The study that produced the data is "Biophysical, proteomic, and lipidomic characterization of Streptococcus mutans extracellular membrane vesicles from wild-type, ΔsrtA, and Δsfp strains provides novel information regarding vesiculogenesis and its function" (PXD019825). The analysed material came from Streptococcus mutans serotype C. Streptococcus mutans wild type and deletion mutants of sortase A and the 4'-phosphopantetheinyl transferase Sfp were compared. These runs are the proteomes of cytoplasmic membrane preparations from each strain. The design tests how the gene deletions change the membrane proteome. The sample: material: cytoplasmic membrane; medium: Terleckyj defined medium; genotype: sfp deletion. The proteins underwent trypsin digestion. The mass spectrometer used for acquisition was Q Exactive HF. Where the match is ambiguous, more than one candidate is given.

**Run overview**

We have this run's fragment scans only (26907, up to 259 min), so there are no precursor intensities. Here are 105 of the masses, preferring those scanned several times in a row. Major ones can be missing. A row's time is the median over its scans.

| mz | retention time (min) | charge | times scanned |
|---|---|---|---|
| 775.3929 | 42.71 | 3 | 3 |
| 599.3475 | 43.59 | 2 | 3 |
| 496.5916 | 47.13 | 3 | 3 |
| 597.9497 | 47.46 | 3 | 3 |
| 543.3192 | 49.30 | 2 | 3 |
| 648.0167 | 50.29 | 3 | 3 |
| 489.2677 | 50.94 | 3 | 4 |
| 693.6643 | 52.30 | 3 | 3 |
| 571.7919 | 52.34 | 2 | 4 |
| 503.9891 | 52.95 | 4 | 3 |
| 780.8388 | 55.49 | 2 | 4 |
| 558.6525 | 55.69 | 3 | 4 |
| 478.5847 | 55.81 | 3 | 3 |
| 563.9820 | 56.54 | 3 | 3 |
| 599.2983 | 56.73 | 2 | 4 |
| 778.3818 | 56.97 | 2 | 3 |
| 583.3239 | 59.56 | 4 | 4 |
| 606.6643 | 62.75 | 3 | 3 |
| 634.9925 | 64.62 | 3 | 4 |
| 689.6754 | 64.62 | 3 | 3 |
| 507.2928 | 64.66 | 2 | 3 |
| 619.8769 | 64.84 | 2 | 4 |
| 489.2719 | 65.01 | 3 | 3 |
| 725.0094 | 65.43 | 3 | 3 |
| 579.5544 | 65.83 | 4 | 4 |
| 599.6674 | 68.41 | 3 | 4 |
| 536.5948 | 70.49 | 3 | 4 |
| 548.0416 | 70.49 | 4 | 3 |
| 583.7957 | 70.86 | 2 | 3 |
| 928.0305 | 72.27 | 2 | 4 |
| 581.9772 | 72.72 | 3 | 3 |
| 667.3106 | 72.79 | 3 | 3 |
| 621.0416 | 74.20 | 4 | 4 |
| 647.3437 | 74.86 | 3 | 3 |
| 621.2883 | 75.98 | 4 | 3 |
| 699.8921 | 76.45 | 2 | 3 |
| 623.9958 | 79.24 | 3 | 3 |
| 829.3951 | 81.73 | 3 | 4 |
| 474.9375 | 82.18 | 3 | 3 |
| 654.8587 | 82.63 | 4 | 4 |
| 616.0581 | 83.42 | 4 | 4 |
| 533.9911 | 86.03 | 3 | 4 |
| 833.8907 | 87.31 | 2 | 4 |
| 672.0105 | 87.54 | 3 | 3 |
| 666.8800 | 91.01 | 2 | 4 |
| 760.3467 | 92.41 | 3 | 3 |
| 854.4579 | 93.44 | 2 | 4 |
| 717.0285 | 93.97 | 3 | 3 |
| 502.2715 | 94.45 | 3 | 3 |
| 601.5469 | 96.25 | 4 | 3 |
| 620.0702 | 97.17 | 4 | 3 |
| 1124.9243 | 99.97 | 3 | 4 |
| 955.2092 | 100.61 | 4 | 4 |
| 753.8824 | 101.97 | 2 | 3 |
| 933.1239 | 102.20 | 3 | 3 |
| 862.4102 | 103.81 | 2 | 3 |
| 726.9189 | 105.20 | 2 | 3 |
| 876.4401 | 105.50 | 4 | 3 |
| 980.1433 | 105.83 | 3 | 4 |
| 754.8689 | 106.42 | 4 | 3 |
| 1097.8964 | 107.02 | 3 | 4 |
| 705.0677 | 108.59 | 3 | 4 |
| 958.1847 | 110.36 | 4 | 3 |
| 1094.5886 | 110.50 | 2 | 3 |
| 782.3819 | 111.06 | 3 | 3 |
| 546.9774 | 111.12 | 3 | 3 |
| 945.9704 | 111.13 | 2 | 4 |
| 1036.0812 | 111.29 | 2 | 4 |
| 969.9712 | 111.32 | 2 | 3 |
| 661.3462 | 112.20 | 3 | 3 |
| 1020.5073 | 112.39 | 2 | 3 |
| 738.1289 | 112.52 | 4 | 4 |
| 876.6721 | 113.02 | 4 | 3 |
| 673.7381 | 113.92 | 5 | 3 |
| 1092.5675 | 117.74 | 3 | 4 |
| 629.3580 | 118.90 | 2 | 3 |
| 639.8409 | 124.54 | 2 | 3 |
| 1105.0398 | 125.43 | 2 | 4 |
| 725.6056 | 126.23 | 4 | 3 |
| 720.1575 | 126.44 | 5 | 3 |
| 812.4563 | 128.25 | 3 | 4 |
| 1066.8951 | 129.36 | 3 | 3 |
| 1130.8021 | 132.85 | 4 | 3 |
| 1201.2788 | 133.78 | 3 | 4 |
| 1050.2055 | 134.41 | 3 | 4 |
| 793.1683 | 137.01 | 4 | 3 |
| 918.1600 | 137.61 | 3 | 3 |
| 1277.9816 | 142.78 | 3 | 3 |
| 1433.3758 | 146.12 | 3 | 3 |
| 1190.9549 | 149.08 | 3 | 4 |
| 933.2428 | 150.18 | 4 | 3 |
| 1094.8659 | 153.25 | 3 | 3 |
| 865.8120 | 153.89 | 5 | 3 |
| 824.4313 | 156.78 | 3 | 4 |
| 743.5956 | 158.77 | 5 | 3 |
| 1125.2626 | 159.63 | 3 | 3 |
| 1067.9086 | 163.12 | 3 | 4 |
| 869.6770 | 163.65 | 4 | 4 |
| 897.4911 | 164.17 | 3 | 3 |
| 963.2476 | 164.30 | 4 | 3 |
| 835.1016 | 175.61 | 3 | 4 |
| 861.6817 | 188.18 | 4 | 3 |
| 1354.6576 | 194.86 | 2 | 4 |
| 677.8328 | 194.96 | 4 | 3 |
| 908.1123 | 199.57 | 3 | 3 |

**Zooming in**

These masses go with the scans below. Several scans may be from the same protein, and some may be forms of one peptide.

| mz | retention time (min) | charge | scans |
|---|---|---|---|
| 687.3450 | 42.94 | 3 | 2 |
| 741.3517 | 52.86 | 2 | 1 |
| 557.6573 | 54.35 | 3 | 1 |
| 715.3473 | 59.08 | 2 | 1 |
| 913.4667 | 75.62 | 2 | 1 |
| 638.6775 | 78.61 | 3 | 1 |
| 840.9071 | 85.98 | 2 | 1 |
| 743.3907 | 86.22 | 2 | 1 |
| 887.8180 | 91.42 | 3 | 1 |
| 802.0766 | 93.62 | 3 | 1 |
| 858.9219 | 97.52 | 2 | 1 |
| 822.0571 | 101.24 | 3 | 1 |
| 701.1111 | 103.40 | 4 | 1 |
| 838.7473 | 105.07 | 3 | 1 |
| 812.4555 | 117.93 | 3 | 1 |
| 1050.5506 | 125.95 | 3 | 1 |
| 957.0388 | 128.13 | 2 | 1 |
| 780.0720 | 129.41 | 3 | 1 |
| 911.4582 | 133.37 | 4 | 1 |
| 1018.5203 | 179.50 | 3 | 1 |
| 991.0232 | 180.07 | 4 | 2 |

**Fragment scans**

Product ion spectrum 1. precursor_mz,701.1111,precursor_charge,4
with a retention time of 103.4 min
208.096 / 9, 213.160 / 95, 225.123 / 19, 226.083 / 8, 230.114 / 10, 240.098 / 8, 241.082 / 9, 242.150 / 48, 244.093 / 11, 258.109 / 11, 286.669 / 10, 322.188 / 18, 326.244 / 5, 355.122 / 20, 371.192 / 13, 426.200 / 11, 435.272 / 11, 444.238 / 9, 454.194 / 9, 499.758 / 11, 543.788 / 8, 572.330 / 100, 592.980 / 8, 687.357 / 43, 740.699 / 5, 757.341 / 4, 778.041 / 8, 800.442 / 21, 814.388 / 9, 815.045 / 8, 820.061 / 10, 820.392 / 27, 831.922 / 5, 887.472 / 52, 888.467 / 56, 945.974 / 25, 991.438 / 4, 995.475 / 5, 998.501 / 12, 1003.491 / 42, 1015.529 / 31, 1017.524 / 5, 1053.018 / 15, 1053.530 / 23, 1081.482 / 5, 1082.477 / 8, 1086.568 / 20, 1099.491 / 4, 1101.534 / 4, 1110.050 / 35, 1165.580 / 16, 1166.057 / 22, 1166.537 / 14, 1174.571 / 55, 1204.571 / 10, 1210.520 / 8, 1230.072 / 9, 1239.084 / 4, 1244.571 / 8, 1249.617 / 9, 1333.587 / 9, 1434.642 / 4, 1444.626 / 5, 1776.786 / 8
Fragment annotation: 322.188 y2, 435.272 y3, 572.330 y4, 286.669 y4 2+, 687.357 y5, 800.442 y6, 887.472 y7, 444.238 y7 2+, 1015.529 y8, 1086.568 y9, 543.788 y9 2+, 831.922 y13 2+, 888.467 y14 2+, 945.974 y15 2+, 1003.491 y16 2+, 1053.018 y17 2+, 1110.050 y18 2+, 1174.571 y19 2+, 213.160 b2, 326.244 b3, 998.501 y8-NH3, 499.758 y8-NH3 2+, 1101.534 y18-NH3 2+, 1166.057 y19-NH3 2+, 1230.072 y20-NH3 2+, 226.083 EN-H2O internal, 230.114 QE-CO internal, 240.098 QE-H2O internal, 242.150 LQ internal, 244.093 EN internal, 258.109 QE internal, 371.192 LQE internal
Leading candidate: IVLQENVDDLREQYAQSIDHIFR
ID confidence: very strong, 99%

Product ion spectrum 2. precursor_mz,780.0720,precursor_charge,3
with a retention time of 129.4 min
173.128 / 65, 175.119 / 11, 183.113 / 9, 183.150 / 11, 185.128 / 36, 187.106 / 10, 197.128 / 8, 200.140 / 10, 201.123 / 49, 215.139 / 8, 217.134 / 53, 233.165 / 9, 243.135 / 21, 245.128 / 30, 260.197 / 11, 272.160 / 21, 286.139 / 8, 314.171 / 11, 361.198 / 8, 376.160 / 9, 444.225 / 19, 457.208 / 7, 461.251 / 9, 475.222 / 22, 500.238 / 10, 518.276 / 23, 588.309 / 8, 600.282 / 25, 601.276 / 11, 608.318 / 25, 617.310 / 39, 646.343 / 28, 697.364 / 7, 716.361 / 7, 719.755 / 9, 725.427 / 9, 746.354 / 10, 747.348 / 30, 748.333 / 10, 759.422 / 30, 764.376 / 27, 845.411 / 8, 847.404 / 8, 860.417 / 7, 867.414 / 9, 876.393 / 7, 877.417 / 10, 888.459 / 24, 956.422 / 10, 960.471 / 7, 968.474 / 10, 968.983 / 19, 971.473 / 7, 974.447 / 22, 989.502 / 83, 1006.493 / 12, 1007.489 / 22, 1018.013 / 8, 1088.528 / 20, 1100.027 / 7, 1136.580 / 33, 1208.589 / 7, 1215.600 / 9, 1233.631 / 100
Fragment annotation: 260.197 y2, 518.276 y4, 646.343 y5, 759.422 y6, 888.459 y7, 989.502 y8, 1136.580 y9, 1233.631 y10, 376.160 b4, 617.310 b6, 764.376 b7, 1006.493 b9, 608.318 y10-H2O 2+, 600.282 b6-NH3, 746.354 b7-H2O, 747.348 b7-NH3, 860.417 b8-NH3, 1088.528 b10-NH3, 197.128 VP internal, 215.139 IE-CO internal, 217.134 PF-CO internal, 243.135 IE internal, 245.128 PF internal, 716.361 PFTEIQ internal
Leading candidate: FGGNIQFIEVPFTEIQEEIK
ID confidence: very strong, 99%

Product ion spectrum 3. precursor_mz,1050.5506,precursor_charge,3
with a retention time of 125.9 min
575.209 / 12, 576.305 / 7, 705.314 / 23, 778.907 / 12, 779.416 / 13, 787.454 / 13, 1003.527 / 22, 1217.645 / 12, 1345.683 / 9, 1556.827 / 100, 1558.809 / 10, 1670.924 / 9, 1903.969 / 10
Fragment annotation: 787.454 y7, 1003.527 y9, 1217.645 y11, 1556.827 y14, 778.907 y14 2+, 1903.969 y17, 705.314 b7, 575.209 b6-NH3
Leading candidate: SAGFDNISIDLIYALPNQTITDVKENVAK
ID confidence: weak, 60%

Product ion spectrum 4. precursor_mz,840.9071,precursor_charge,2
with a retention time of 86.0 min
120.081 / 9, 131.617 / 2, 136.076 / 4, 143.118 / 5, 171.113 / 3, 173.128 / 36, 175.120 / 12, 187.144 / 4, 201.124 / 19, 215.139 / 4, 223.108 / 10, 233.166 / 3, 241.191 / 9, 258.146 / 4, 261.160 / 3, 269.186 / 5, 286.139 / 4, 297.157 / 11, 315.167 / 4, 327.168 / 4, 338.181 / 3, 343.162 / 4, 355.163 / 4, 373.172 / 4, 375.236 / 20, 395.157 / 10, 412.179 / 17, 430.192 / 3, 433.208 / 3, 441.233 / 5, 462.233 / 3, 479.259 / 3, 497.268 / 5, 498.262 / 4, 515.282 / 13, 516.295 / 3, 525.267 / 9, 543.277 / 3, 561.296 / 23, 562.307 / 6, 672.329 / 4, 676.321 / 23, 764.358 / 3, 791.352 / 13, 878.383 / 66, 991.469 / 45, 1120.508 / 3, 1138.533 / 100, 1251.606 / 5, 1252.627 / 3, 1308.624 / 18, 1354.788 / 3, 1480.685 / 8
Fragment annotation: 175.120 y1, 375.236 y3, 561.296 y5, 676.321 y6, 791.352 y7, 878.383 y8, 991.469 y9, 1138.533 y10, 1251.606 y11, 1308.624 y12, 1480.685 y14, 201.124 b2, 258.146 b3, 373.172 b4, 430.192 b5, 543.277 b6, 1120.508 b11, 355.163 b4-H2O, 412.179 b5-H2O, 525.267 b6-H2O, 672.329 b7-H2O, 173.128 a2, 515.282 a6, 143.118 LG-CO internal, 171.113 LG internal, 233.166 IF-CO internal, 261.160 IF internal, 286.139 LGN(deam) internal, 343.162 LGN(deam)G internal, 433.208 N(deam)GIF internal, 120.081 immonium F
Leading candidate: SLGN(deam)GIFLSDDADTVR
ID confidence: very strong, 99%

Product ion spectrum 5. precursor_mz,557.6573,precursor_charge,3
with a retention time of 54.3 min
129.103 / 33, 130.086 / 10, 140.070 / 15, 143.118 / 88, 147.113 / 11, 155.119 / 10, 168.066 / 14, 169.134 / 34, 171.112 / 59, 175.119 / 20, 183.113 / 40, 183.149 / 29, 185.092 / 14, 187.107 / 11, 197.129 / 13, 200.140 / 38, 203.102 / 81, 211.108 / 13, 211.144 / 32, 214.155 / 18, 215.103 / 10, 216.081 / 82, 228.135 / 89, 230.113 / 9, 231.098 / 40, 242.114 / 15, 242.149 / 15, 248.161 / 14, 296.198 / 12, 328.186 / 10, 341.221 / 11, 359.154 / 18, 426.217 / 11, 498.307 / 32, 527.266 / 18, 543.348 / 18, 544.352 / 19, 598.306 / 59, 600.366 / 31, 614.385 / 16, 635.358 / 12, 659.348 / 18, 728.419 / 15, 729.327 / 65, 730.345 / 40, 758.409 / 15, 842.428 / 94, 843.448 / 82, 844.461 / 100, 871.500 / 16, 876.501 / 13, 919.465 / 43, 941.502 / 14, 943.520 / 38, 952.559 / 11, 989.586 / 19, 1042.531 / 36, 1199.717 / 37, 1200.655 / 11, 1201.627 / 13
Fragment annotation: 147.113 y1, 248.161 y2, 498.307 y4, 635.358 y5, 876.501 y7, 989.586 y8, 1199.717 y10, 600.366 y10 2+, 231.098 b2, 359.154 b3, 129.103 y1-H2O, 130.086 y1-NH3, 203.102 a2
Leading candidate: TEQLPLLQLHHITK
ID confidence: very strong, 99%
Probably co-isolated: INLQGTTVLMATHNR/3 at m/z 556.97, with 175.119 y1, 228.135 b2, 426.217 y3, 527.266 y4, 598.306 y5, 842.428 y7, 941.502 y8

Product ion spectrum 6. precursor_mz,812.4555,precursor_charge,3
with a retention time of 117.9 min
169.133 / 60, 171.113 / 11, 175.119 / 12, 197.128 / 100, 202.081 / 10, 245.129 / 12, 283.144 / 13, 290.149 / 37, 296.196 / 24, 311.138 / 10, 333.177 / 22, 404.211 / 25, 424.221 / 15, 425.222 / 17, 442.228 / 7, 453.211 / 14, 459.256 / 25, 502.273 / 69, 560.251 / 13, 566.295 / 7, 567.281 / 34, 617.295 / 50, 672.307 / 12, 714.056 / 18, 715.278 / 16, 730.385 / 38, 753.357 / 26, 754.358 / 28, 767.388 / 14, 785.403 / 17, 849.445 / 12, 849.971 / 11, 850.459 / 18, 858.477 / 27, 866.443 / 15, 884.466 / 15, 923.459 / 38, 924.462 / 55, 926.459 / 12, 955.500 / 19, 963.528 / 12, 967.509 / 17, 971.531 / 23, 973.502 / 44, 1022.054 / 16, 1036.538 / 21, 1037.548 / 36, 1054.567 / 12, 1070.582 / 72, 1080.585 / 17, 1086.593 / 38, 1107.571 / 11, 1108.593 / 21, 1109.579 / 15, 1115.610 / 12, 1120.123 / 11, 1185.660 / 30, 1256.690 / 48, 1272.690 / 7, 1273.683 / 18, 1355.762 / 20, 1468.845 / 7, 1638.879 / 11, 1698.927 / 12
Fragment annotation: 858.477 y7, 1355.762 y11, 1468.845 y12, 1086.593 b19 2+
Leading candidate: LHLGHYVGSLKNRVLLQNENK via the M+3 peak
ID confidence: weak, 40%

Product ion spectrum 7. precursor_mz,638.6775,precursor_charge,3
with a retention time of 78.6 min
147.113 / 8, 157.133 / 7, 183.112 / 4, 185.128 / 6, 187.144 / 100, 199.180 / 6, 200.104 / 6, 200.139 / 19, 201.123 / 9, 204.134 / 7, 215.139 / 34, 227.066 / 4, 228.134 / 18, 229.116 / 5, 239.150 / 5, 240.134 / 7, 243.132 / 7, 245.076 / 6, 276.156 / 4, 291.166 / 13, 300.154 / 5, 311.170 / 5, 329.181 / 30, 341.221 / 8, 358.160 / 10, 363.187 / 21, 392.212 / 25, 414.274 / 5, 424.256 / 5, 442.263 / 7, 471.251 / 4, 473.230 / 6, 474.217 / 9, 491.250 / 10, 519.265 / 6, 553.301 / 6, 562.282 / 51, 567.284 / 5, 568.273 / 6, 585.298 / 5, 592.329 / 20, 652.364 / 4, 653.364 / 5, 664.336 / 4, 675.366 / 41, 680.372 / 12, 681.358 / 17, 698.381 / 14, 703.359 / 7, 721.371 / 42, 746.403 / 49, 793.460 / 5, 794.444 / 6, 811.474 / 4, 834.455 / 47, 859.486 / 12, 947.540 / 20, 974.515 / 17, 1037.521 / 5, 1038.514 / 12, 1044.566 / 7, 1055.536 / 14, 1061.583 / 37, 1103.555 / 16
Fragment annotation: 147.113 y1, 276.156 y2, 363.187 y3, 491.250 y4, 562.282 y5, 675.366 y6, 746.403 y7, 859.486 y8, 974.515 y9, 1103.555 y10, 585.298 b5, 698.381 b6, 811.474 b7, 1055.536 b9, 473.230 y4-H2O, 474.217 y4-NH3, 329.181 y6-H2O 2+, 239.150 b2-H2O, 240.134 b2-NH3, 311.170 b3-NH3, 567.284 b5-H2O, 568.273 b5-NH3, 680.372 b6-H2O, 681.358 b6-NH3, 793.460 b7-H2O, 794.444 b7-NH3, 1037.521 b9-H2O, 1038.514 b9-NH3, 519.265 b9-H2O 2+, 157.133 LA-CO internal, 185.128 LA internal, 200.104 AQ internal, 200.139 KA internal, 201.123 DL-CO internal, 215.139 LE-CO internal, 227.066 ED-H2O internal, 229.116 DL internal, 243.132 LE internal, 245.076 ED internal, 300.154 DLA internal, 358.160 LED internal
Leading candidate: QKAEQLLEDLAIAQSEK
ID confidence: very strong, 99%

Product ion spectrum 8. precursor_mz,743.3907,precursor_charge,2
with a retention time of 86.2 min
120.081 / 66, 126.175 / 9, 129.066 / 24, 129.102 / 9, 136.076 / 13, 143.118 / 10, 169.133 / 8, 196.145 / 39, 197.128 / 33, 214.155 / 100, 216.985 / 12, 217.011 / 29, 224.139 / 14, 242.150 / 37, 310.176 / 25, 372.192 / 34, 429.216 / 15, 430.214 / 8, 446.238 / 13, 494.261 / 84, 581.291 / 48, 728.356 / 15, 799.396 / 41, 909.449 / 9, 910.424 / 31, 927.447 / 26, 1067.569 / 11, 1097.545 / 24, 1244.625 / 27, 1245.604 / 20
Fragment annotation: 310.176 y2, 494.261 y4, 581.291 y5, 728.356 y6, 799.396 y7, 927.447 y8, 1097.545 y10, 1244.625 y11, 242.150 b2, 446.238 b4, 129.102 y1-H2O, 909.449 y8-H2O, 910.424 y8-NH3, 224.139 b2-H2O, 372.192 b3-NH3, 429.216 b4-NH3, 214.155 a2, 120.081 immonium F, 136.076 immonium Y
Leading candidate: QIFGIQAFSPSYK
ID confidence: very strong, 99%

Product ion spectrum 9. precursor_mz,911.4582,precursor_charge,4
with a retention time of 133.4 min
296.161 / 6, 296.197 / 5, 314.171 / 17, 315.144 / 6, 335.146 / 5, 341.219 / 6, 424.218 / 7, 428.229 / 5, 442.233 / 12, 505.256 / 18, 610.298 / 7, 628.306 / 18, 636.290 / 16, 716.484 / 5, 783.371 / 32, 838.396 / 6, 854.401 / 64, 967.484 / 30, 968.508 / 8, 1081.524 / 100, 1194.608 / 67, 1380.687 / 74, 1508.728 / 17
Fragment annotation: -
Leading candidate: no peptide assigned
Some peaks fit a peptide that may have been co-isolated: EAIQWINIAFMAVC(cam)R/2 at m/z 911.46, with 314.171 b3, 505.256 y4, 628.306 b5, 854.401 y7, 967.484 y8, 1081.524 y9, 1194.608 y10, 1380.687 y11

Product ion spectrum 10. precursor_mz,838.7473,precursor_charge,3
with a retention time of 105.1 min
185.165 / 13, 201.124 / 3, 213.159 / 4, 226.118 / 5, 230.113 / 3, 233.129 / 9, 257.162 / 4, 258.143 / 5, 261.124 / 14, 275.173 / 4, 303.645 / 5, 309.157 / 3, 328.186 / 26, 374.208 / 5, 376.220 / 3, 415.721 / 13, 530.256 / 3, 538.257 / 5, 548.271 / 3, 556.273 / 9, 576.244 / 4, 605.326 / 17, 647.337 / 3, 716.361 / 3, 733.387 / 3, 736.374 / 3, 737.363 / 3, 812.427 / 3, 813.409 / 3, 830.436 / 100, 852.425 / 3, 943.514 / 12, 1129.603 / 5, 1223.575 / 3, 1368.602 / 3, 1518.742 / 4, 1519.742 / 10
Fragment annotation: 275.173 y2, 376.220 y3, 605.326 y5, 733.387 y6, 830.436 y7, 415.721 y7 2+, 943.514 y8, 1129.603 y9, 548.271 b5, 647.337 b6, 257.162 y2-H2O, 258.143 y2-NH3, 716.361 y6-NH3, 812.427 y7-H2O, 813.409 y7-NH3, 530.256 b5-H2O, 1368.602 b12-NH3, 185.165 IV-CO internal, 213.159 IV internal, 226.118 PQ internal, 230.113 QT internal, 233.129 PY-CO internal, 261.124 PY internal, 374.208 PYI internal, 556.273 PQTQT internal
Leading candidate: SSPYIVNFENAYWIPQTQTQK
ID confidence: strong, 90%

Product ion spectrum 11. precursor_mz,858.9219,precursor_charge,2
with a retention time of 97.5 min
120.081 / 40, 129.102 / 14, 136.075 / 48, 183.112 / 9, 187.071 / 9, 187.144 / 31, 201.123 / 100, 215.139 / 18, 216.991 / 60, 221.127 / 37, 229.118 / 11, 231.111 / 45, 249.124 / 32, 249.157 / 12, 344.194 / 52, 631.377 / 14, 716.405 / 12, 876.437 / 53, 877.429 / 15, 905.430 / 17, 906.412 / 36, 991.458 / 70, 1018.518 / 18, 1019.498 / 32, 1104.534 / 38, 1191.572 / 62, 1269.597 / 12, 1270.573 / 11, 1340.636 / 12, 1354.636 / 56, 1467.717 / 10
Fragment annotation: 716.405 y6, 876.437 y7, 991.458 y8, 1104.534 y9, 1191.572 y10, 1354.636 y11, 1467.717 y12, 249.124 b2, 231.111 b2-H2O, 344.194 b3-H2O, 221.127 a2, 183.112 SL-H2O internal, 187.144 TI-CO internal, 201.123 SL internal, 215.139 TI internal, 229.118 LD internal, 120.081 immonium F, 136.075 immonium Y
Leading candidate: FTIYSLDC(cam)SLNLNR via the M+1 peak
ID confidence: very strong, 99%

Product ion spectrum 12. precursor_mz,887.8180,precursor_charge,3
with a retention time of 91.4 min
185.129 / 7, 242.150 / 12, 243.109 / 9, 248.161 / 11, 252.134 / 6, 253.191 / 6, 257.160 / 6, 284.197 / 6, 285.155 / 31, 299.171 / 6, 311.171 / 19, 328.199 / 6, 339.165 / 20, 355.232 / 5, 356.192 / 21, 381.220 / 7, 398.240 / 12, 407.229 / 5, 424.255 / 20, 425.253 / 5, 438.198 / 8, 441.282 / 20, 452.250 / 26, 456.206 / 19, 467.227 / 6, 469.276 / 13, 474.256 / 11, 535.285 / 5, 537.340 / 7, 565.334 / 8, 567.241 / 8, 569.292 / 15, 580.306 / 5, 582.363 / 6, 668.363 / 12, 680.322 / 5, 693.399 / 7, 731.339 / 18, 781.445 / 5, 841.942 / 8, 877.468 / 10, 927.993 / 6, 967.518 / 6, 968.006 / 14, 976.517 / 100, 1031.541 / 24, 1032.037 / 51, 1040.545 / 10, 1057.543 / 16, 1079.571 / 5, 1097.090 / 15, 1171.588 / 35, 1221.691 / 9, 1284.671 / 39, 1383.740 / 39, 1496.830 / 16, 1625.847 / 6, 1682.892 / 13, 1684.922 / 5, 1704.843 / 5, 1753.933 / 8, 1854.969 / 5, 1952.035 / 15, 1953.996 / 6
Fragment annotation: 248.161 y2, 474.256 y4, 731.339 y6, 1057.543 y9, 1171.588 y10, 1284.671 y11, 1383.740 y12, 1496.830 y13, 1625.847 y14, 1682.892 y15, 841.942 y15 2+, 1753.933 y16, 877.468 y16 2+, 1854.969 y17, 927.993 y17 2+, 1952.035 y18, 976.517 y18 2+, 1040.545 y19 2+, 1097.090 y20 2+, 185.129 b2, 299.171 b3, 356.192 b4, 469.276 b5, 582.363 b6, 967.518 y18-H2O 2+, 968.006 y18-NH3 2+, 1031.541 y19-H2O 2+, 1032.037 y19-NH3 2+, 339.165 b4-NH3, 452.250 b5-NH3, 565.334 b6-NH3, 693.399 b7-NH3, 328.199 a4, 441.282 a5, 242.150 LQ internal, 243.109 ANG internal, 284.197 GLL internal, 285.155 NGL internal, 355.232 LLQ internal, 398.240 NGLL internal, 456.206 PTAGE internal, 569.292 PTAGEI internal
Leading candidate: LANGLLQPTAGEIVINGLRPC(cam)PETK
ID confidence: very strong, 99%

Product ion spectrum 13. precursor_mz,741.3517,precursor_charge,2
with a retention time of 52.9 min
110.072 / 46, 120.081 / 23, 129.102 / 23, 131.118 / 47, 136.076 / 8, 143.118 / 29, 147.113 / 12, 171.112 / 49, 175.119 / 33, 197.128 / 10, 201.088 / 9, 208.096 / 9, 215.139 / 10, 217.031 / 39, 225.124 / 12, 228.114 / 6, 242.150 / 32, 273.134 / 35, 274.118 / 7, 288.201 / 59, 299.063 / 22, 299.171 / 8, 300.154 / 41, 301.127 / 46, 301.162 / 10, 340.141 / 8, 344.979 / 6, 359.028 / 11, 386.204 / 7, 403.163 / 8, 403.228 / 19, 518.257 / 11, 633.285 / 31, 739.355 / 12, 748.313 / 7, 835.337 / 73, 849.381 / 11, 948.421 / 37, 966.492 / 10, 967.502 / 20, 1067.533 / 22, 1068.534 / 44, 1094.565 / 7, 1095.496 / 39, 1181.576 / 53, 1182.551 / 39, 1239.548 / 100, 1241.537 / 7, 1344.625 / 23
Fragment annotation: 175.119 y1, 403.228 y3, 518.257 y4, 633.285 y5, 748.313 y6, 835.337 y7, 948.421 y8, 1095.496 y9, 1239.548 y11, 242.150 b2, 299.171 b3, 386.204 b4, 225.124 b2-NH3, 120.081 immonium F
Leading candidate: LQGSFISDDDVER via the M+1 peak
ID confidence: strong, 90%
Other possibilities: HYSAFSGTDLDIR (very weak, 5%)
Different peptides fit this precursor.

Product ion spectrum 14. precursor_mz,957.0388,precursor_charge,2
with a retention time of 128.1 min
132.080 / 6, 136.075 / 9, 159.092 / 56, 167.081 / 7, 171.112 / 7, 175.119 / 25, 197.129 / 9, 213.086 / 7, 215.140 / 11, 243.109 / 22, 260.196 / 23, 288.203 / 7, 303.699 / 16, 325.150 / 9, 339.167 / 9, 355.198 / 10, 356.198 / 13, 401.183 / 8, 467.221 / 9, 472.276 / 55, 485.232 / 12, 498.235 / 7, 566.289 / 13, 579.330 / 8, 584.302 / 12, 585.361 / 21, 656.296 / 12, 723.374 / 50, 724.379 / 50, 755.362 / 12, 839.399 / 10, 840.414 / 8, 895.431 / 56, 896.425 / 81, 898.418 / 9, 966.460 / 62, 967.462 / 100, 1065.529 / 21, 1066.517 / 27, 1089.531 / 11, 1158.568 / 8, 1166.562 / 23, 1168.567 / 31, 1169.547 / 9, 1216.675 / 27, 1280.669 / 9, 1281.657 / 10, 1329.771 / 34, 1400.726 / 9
Fragment annotation: 260.196 y2, 472.276 y4, 585.361 y5, 1216.675 y12, 1329.771 y13, 485.232 b4, 584.302 b5, 339.167 b3-H2O, 467.221 b4-H2O, 566.289 b5-H2O, 215.140 a2
Leading candidate: ELNQVLGSAVFAVLPDIK
ID confidence: strong, 90%

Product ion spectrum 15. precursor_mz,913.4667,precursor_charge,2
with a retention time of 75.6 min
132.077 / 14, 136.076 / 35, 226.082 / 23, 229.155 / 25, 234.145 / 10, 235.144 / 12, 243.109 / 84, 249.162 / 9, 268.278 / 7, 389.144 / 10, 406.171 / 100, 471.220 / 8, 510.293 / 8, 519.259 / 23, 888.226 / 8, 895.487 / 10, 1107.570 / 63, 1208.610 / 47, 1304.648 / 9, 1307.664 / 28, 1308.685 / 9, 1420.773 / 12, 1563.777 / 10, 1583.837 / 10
Fragment annotation: 510.293 y4, 895.487 y8, 1107.570 y10, 1208.610 y11, 1307.664 y12, 1420.773 y13, 1583.837 y14, 243.109 b2, 406.171 b3, 519.259 b4, 226.082 b2-NH3, 389.144 b3-NH3, 136.076 immonium Y
Leading candidate: NQYIVTPDNGTLSYIK
ID confidence: strong, 90%

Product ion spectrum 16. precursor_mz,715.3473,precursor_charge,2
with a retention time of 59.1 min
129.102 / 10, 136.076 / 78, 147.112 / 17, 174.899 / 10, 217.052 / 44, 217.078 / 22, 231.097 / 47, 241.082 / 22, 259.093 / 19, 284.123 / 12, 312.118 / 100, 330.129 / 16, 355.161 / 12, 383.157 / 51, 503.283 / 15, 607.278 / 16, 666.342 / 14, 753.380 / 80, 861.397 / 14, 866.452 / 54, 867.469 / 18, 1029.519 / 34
Fragment annotation: 147.112 y1, 503.283 y4, 666.342 y5, 753.380 y6, 866.452 y7, 1029.519 y8, 259.093 b2, 330.129 b3, 129.102 y1-H2O, 241.082 b2-H2O, 312.118 b3-H2O, 383.157 b4-H2O, 231.097 a2, 136.076 immonium Y
Leading candidate: EEAAYLSYENIK
ID confidence: very strong, 99%

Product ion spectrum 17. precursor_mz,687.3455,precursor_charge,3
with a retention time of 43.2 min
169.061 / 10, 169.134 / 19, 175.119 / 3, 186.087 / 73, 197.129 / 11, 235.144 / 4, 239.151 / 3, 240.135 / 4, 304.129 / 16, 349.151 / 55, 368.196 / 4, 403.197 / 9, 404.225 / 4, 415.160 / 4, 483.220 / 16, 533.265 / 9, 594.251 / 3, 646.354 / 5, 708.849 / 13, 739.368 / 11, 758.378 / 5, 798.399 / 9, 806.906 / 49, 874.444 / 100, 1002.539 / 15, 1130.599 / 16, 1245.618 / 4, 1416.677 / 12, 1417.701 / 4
Fragment annotation: 175.119 y1, 404.225 y3, 533.265 y4, 646.354 y5, 874.444 y7, 1002.539 y8, 1130.599 y9, 1245.618 y10, 1416.677 y12, 708.849 y12 2+, 758.378 y13 2+, 806.906 y14 2+, 186.087 b2, 349.151 b3, 798.399 y14-NH3 2+, 169.061 b2-NH3, 169.134 VP-CO internal, 197.129 VP internal, 483.220 PVGND internal
Leading candidate: ANYVPVGNDQKPMIEQTR
ID confidence: very strong, 99%

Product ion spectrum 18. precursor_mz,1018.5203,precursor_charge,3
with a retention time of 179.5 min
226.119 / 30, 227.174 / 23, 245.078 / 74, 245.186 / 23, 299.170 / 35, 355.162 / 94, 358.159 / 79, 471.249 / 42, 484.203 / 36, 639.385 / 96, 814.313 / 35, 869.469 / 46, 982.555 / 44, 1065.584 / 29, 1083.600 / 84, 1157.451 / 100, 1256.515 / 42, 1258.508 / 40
Fragment annotation: 245.186 y2, 299.170 b4, 639.385 b7, 869.469 b9, 982.555 b10, 1083.600 b11, 227.174 y2-H2O, 471.249 y4-H2O, 1065.584 b11-H2O, 226.119 PQ internal, 245.078 DE internal, 355.162 PQE internal, 358.159 IED internal, 484.203 PQEE internal
Leading candidate: AVAGINITEITPQEESQDEVDVLIEDLL
ID confidence: weak, 60%

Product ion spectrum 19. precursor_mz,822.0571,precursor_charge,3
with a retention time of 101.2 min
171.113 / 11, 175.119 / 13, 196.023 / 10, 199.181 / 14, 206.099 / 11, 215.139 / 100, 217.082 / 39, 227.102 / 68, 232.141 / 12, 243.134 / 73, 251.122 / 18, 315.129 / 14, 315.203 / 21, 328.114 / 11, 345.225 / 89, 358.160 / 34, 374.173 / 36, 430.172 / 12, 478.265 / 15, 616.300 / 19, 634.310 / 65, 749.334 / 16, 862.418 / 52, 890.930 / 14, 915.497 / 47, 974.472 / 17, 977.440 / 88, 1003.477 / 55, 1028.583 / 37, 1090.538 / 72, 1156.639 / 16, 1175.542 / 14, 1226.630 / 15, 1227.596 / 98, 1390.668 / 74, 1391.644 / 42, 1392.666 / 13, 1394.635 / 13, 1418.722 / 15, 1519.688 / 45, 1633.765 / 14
Fragment annotation: 175.119 y1, 232.141 y2, 345.225 y3, 634.310 y6, 749.334 y7, 862.418 y8, 977.440 y9, 1090.538 y10, 1227.596 y11, 1390.668 y12, 1519.688 y13, 1003.477 y17 2+, 243.134 b2, 358.160 b3, 616.300 y6-H2O, 215.139 a2, 171.113 IG internal, 217.082 DT internal, 227.102 PE internal, 374.173 PEF internal, 430.172 EYH internal
Leading candidate: IEDTPEFLEYHLDLDSSDIGR
ID confidence: very strong, 99%

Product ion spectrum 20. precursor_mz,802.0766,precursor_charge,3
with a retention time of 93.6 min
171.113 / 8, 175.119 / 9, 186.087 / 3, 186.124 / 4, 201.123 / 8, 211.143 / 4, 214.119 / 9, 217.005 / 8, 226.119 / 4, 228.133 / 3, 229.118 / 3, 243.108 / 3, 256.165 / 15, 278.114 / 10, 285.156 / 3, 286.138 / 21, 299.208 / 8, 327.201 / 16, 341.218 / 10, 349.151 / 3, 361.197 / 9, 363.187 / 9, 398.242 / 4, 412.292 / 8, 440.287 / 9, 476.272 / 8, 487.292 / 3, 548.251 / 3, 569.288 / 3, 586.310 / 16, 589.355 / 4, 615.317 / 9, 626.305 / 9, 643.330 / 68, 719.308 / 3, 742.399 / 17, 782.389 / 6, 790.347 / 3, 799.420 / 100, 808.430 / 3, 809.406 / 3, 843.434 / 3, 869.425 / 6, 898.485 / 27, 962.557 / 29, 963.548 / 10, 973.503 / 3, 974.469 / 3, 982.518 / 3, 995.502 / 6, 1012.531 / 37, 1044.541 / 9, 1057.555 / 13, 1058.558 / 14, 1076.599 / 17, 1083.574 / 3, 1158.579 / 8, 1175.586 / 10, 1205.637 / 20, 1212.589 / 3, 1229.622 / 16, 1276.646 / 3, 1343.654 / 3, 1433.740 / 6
Fragment annotation: 175.119 y1, 361.197 y2, 586.310 y4, 643.330 y5, 742.399 y6, 799.420 y7, 898.485 y8, 1012.531 y9, 1175.586 y10, 256.165 b3, 327.201 b4, 440.287 b5, 973.503 b10, 1044.541 b11, 1158.579 b12, 1229.622 b13, 569.288 y4-NH3, 626.305 y5-NH3, 363.187 y6-NH3 2+, 782.389 y7-NH3, 995.502 y9-NH3, 1343.654 y12-NH3, 974.469 y18-NH3 2+, 808.430 b9-H2O, 809.406 b9-NH3, 1212.589 b13-NH3, 299.208 a4, 412.292 a5, 171.113 VA internal, 186.087 QG internal, 186.124 NV-CO internal, 214.119 NV internal, 226.119 PQ internal, 228.133 IN internal, 243.108 NQ internal, 278.114 YN internal, 341.218 GVAI internal, 349.151 NAY internal, 398.242 VAIN internal
Leading candidate: VGVAINQGSFANAYNVGVGPQWR
ID confidence: very strong, 99%

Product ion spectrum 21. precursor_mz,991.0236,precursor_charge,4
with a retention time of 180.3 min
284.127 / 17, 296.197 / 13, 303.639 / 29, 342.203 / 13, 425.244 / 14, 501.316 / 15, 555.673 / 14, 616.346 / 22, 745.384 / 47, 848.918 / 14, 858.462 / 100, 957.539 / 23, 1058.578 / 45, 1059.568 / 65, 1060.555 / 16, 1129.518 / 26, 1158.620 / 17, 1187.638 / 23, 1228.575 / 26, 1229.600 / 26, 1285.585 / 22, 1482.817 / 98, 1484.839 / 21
Fragment annotation: 501.316 y4, 616.346 y5, 745.384 y6, 858.462 y7, 957.539 y8, 1058.578 y9, 1187.638 y10, 1482.817 y13, 1129.518 b10, 1228.575 b11, 1285.585 b12, 284.127 GPE internal, 296.197 PVV internal, 342.203 IVE internal
Leading candidate: LASDHISFEEVGPELAIESIVELPVVETVIEDNLVR
ID confidence: strong, 90%

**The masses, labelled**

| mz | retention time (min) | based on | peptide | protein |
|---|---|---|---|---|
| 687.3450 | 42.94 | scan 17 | ANYVPVGNDQKPMIEQTR | trpS |
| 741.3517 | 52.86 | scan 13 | LQGSFISDDDVER via the M+1 peak | ftsK |
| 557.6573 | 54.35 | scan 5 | TEQLPLLQLHHITK | ABC transporter ATP-binding protein (A0AAX1K3Q0) |
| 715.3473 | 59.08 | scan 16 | EEAAYLSYENIK | thiI |
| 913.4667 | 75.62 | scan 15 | NQYIVTPDNGTLSYIK | Uncharacterized protein (Q93D99) |
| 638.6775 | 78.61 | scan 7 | QKAEQLLEDLAIAQSEK | ABC transporter ATP-binding protein (A0AAX1K3Q0) |
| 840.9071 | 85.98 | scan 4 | SLGN(deam)GIFLSDDADTVR | trpS |
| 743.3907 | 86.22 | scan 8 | QIFGIQAFSPSYK | thiI |
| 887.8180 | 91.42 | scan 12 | LANGLLQPTAGEIVINGLRPC(cam)PETK | ABC transporter ATP-binding protein (A0AAX1K3Q0) |
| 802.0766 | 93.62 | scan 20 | VGVAINQGSFANAYNVGVGPQWR | Uncharacterized protein (Q93D99) |
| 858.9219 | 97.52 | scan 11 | FTIYSLDC(cam)SLNLNR via the M+1 peak | YbhB/YbcL family Raf kinase inhibitor-like protein (A0AAX1K3B4) |
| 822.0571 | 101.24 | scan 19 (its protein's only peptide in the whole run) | IEDTPEFLEYHLDLDSSDIGR | khpA (rests on one peptide) |
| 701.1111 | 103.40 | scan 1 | IVLQENVDDLREQYAQSIDHIFR | ABC transporter ATP-binding protein (A0AAX1K3Q0) |
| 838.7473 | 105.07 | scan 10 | SSPYIVNFENAYWIPQTQTQK | DUF4352 domain-containing protein (A0AAX1K3J3) |
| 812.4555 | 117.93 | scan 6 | LHLGHYVGSLKNRVLLQNENK via the M+3 peak (only a guess) | trpS, if the peptide is right |
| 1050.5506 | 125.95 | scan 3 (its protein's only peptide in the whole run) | SAGFDNISIDLIYALPNQTITDVKENVAK (uncertain) | Heme chaperone HemW (A0AAX1K3C8), if the peptide is right (rests on one peptide) |
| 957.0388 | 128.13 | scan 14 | ELNQVLGSAVFAVLPDIK | thiI |
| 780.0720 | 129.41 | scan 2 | FGGNIQFIEVPFTEIQEEIK | thiI |
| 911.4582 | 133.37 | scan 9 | unassigned | - |
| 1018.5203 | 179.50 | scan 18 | AVAGINITEITPQEESQDEVDVLIEDLL (uncertain) | thiI, if the peptide is right |
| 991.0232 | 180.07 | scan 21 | LASDHISFEEVGPELAIESIVELPVVETVIEDNLVR | Uncharacterized protein (Q93D99) |

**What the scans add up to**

- Scans 1, 5, 7 and 12: 4 peptides of ABC transporter ATP-binding protein (IGS65_002335, A0AAX1K3Q0). These scans cover residues 2-15, 52-76, 111-127 and 208-230 of its 235 residues.
- Scans 2, 8, 14 and 16: 4 peptides of Probable tRNA sulfurtransferase (thiI, Q8DUR1). These scans cover residues 68-80, 123-140, 156-167 and 233-252 of its 405 residues. Scan 18 may belong here too.
- Scans 4 and 17: 2 peptides of Tryptophan--tRNA ligase (trpS, Q8DRR1). These scans cover residues 146-163 and 206-221 of its 340 residues. Scan 6 may belong here too.
- Scans 15, 20 and 21: 3 peptides of Uncharacterized protein (Q93D99). These scans cover residues 89-104, 144-179 and 252-274 of its 281 residues.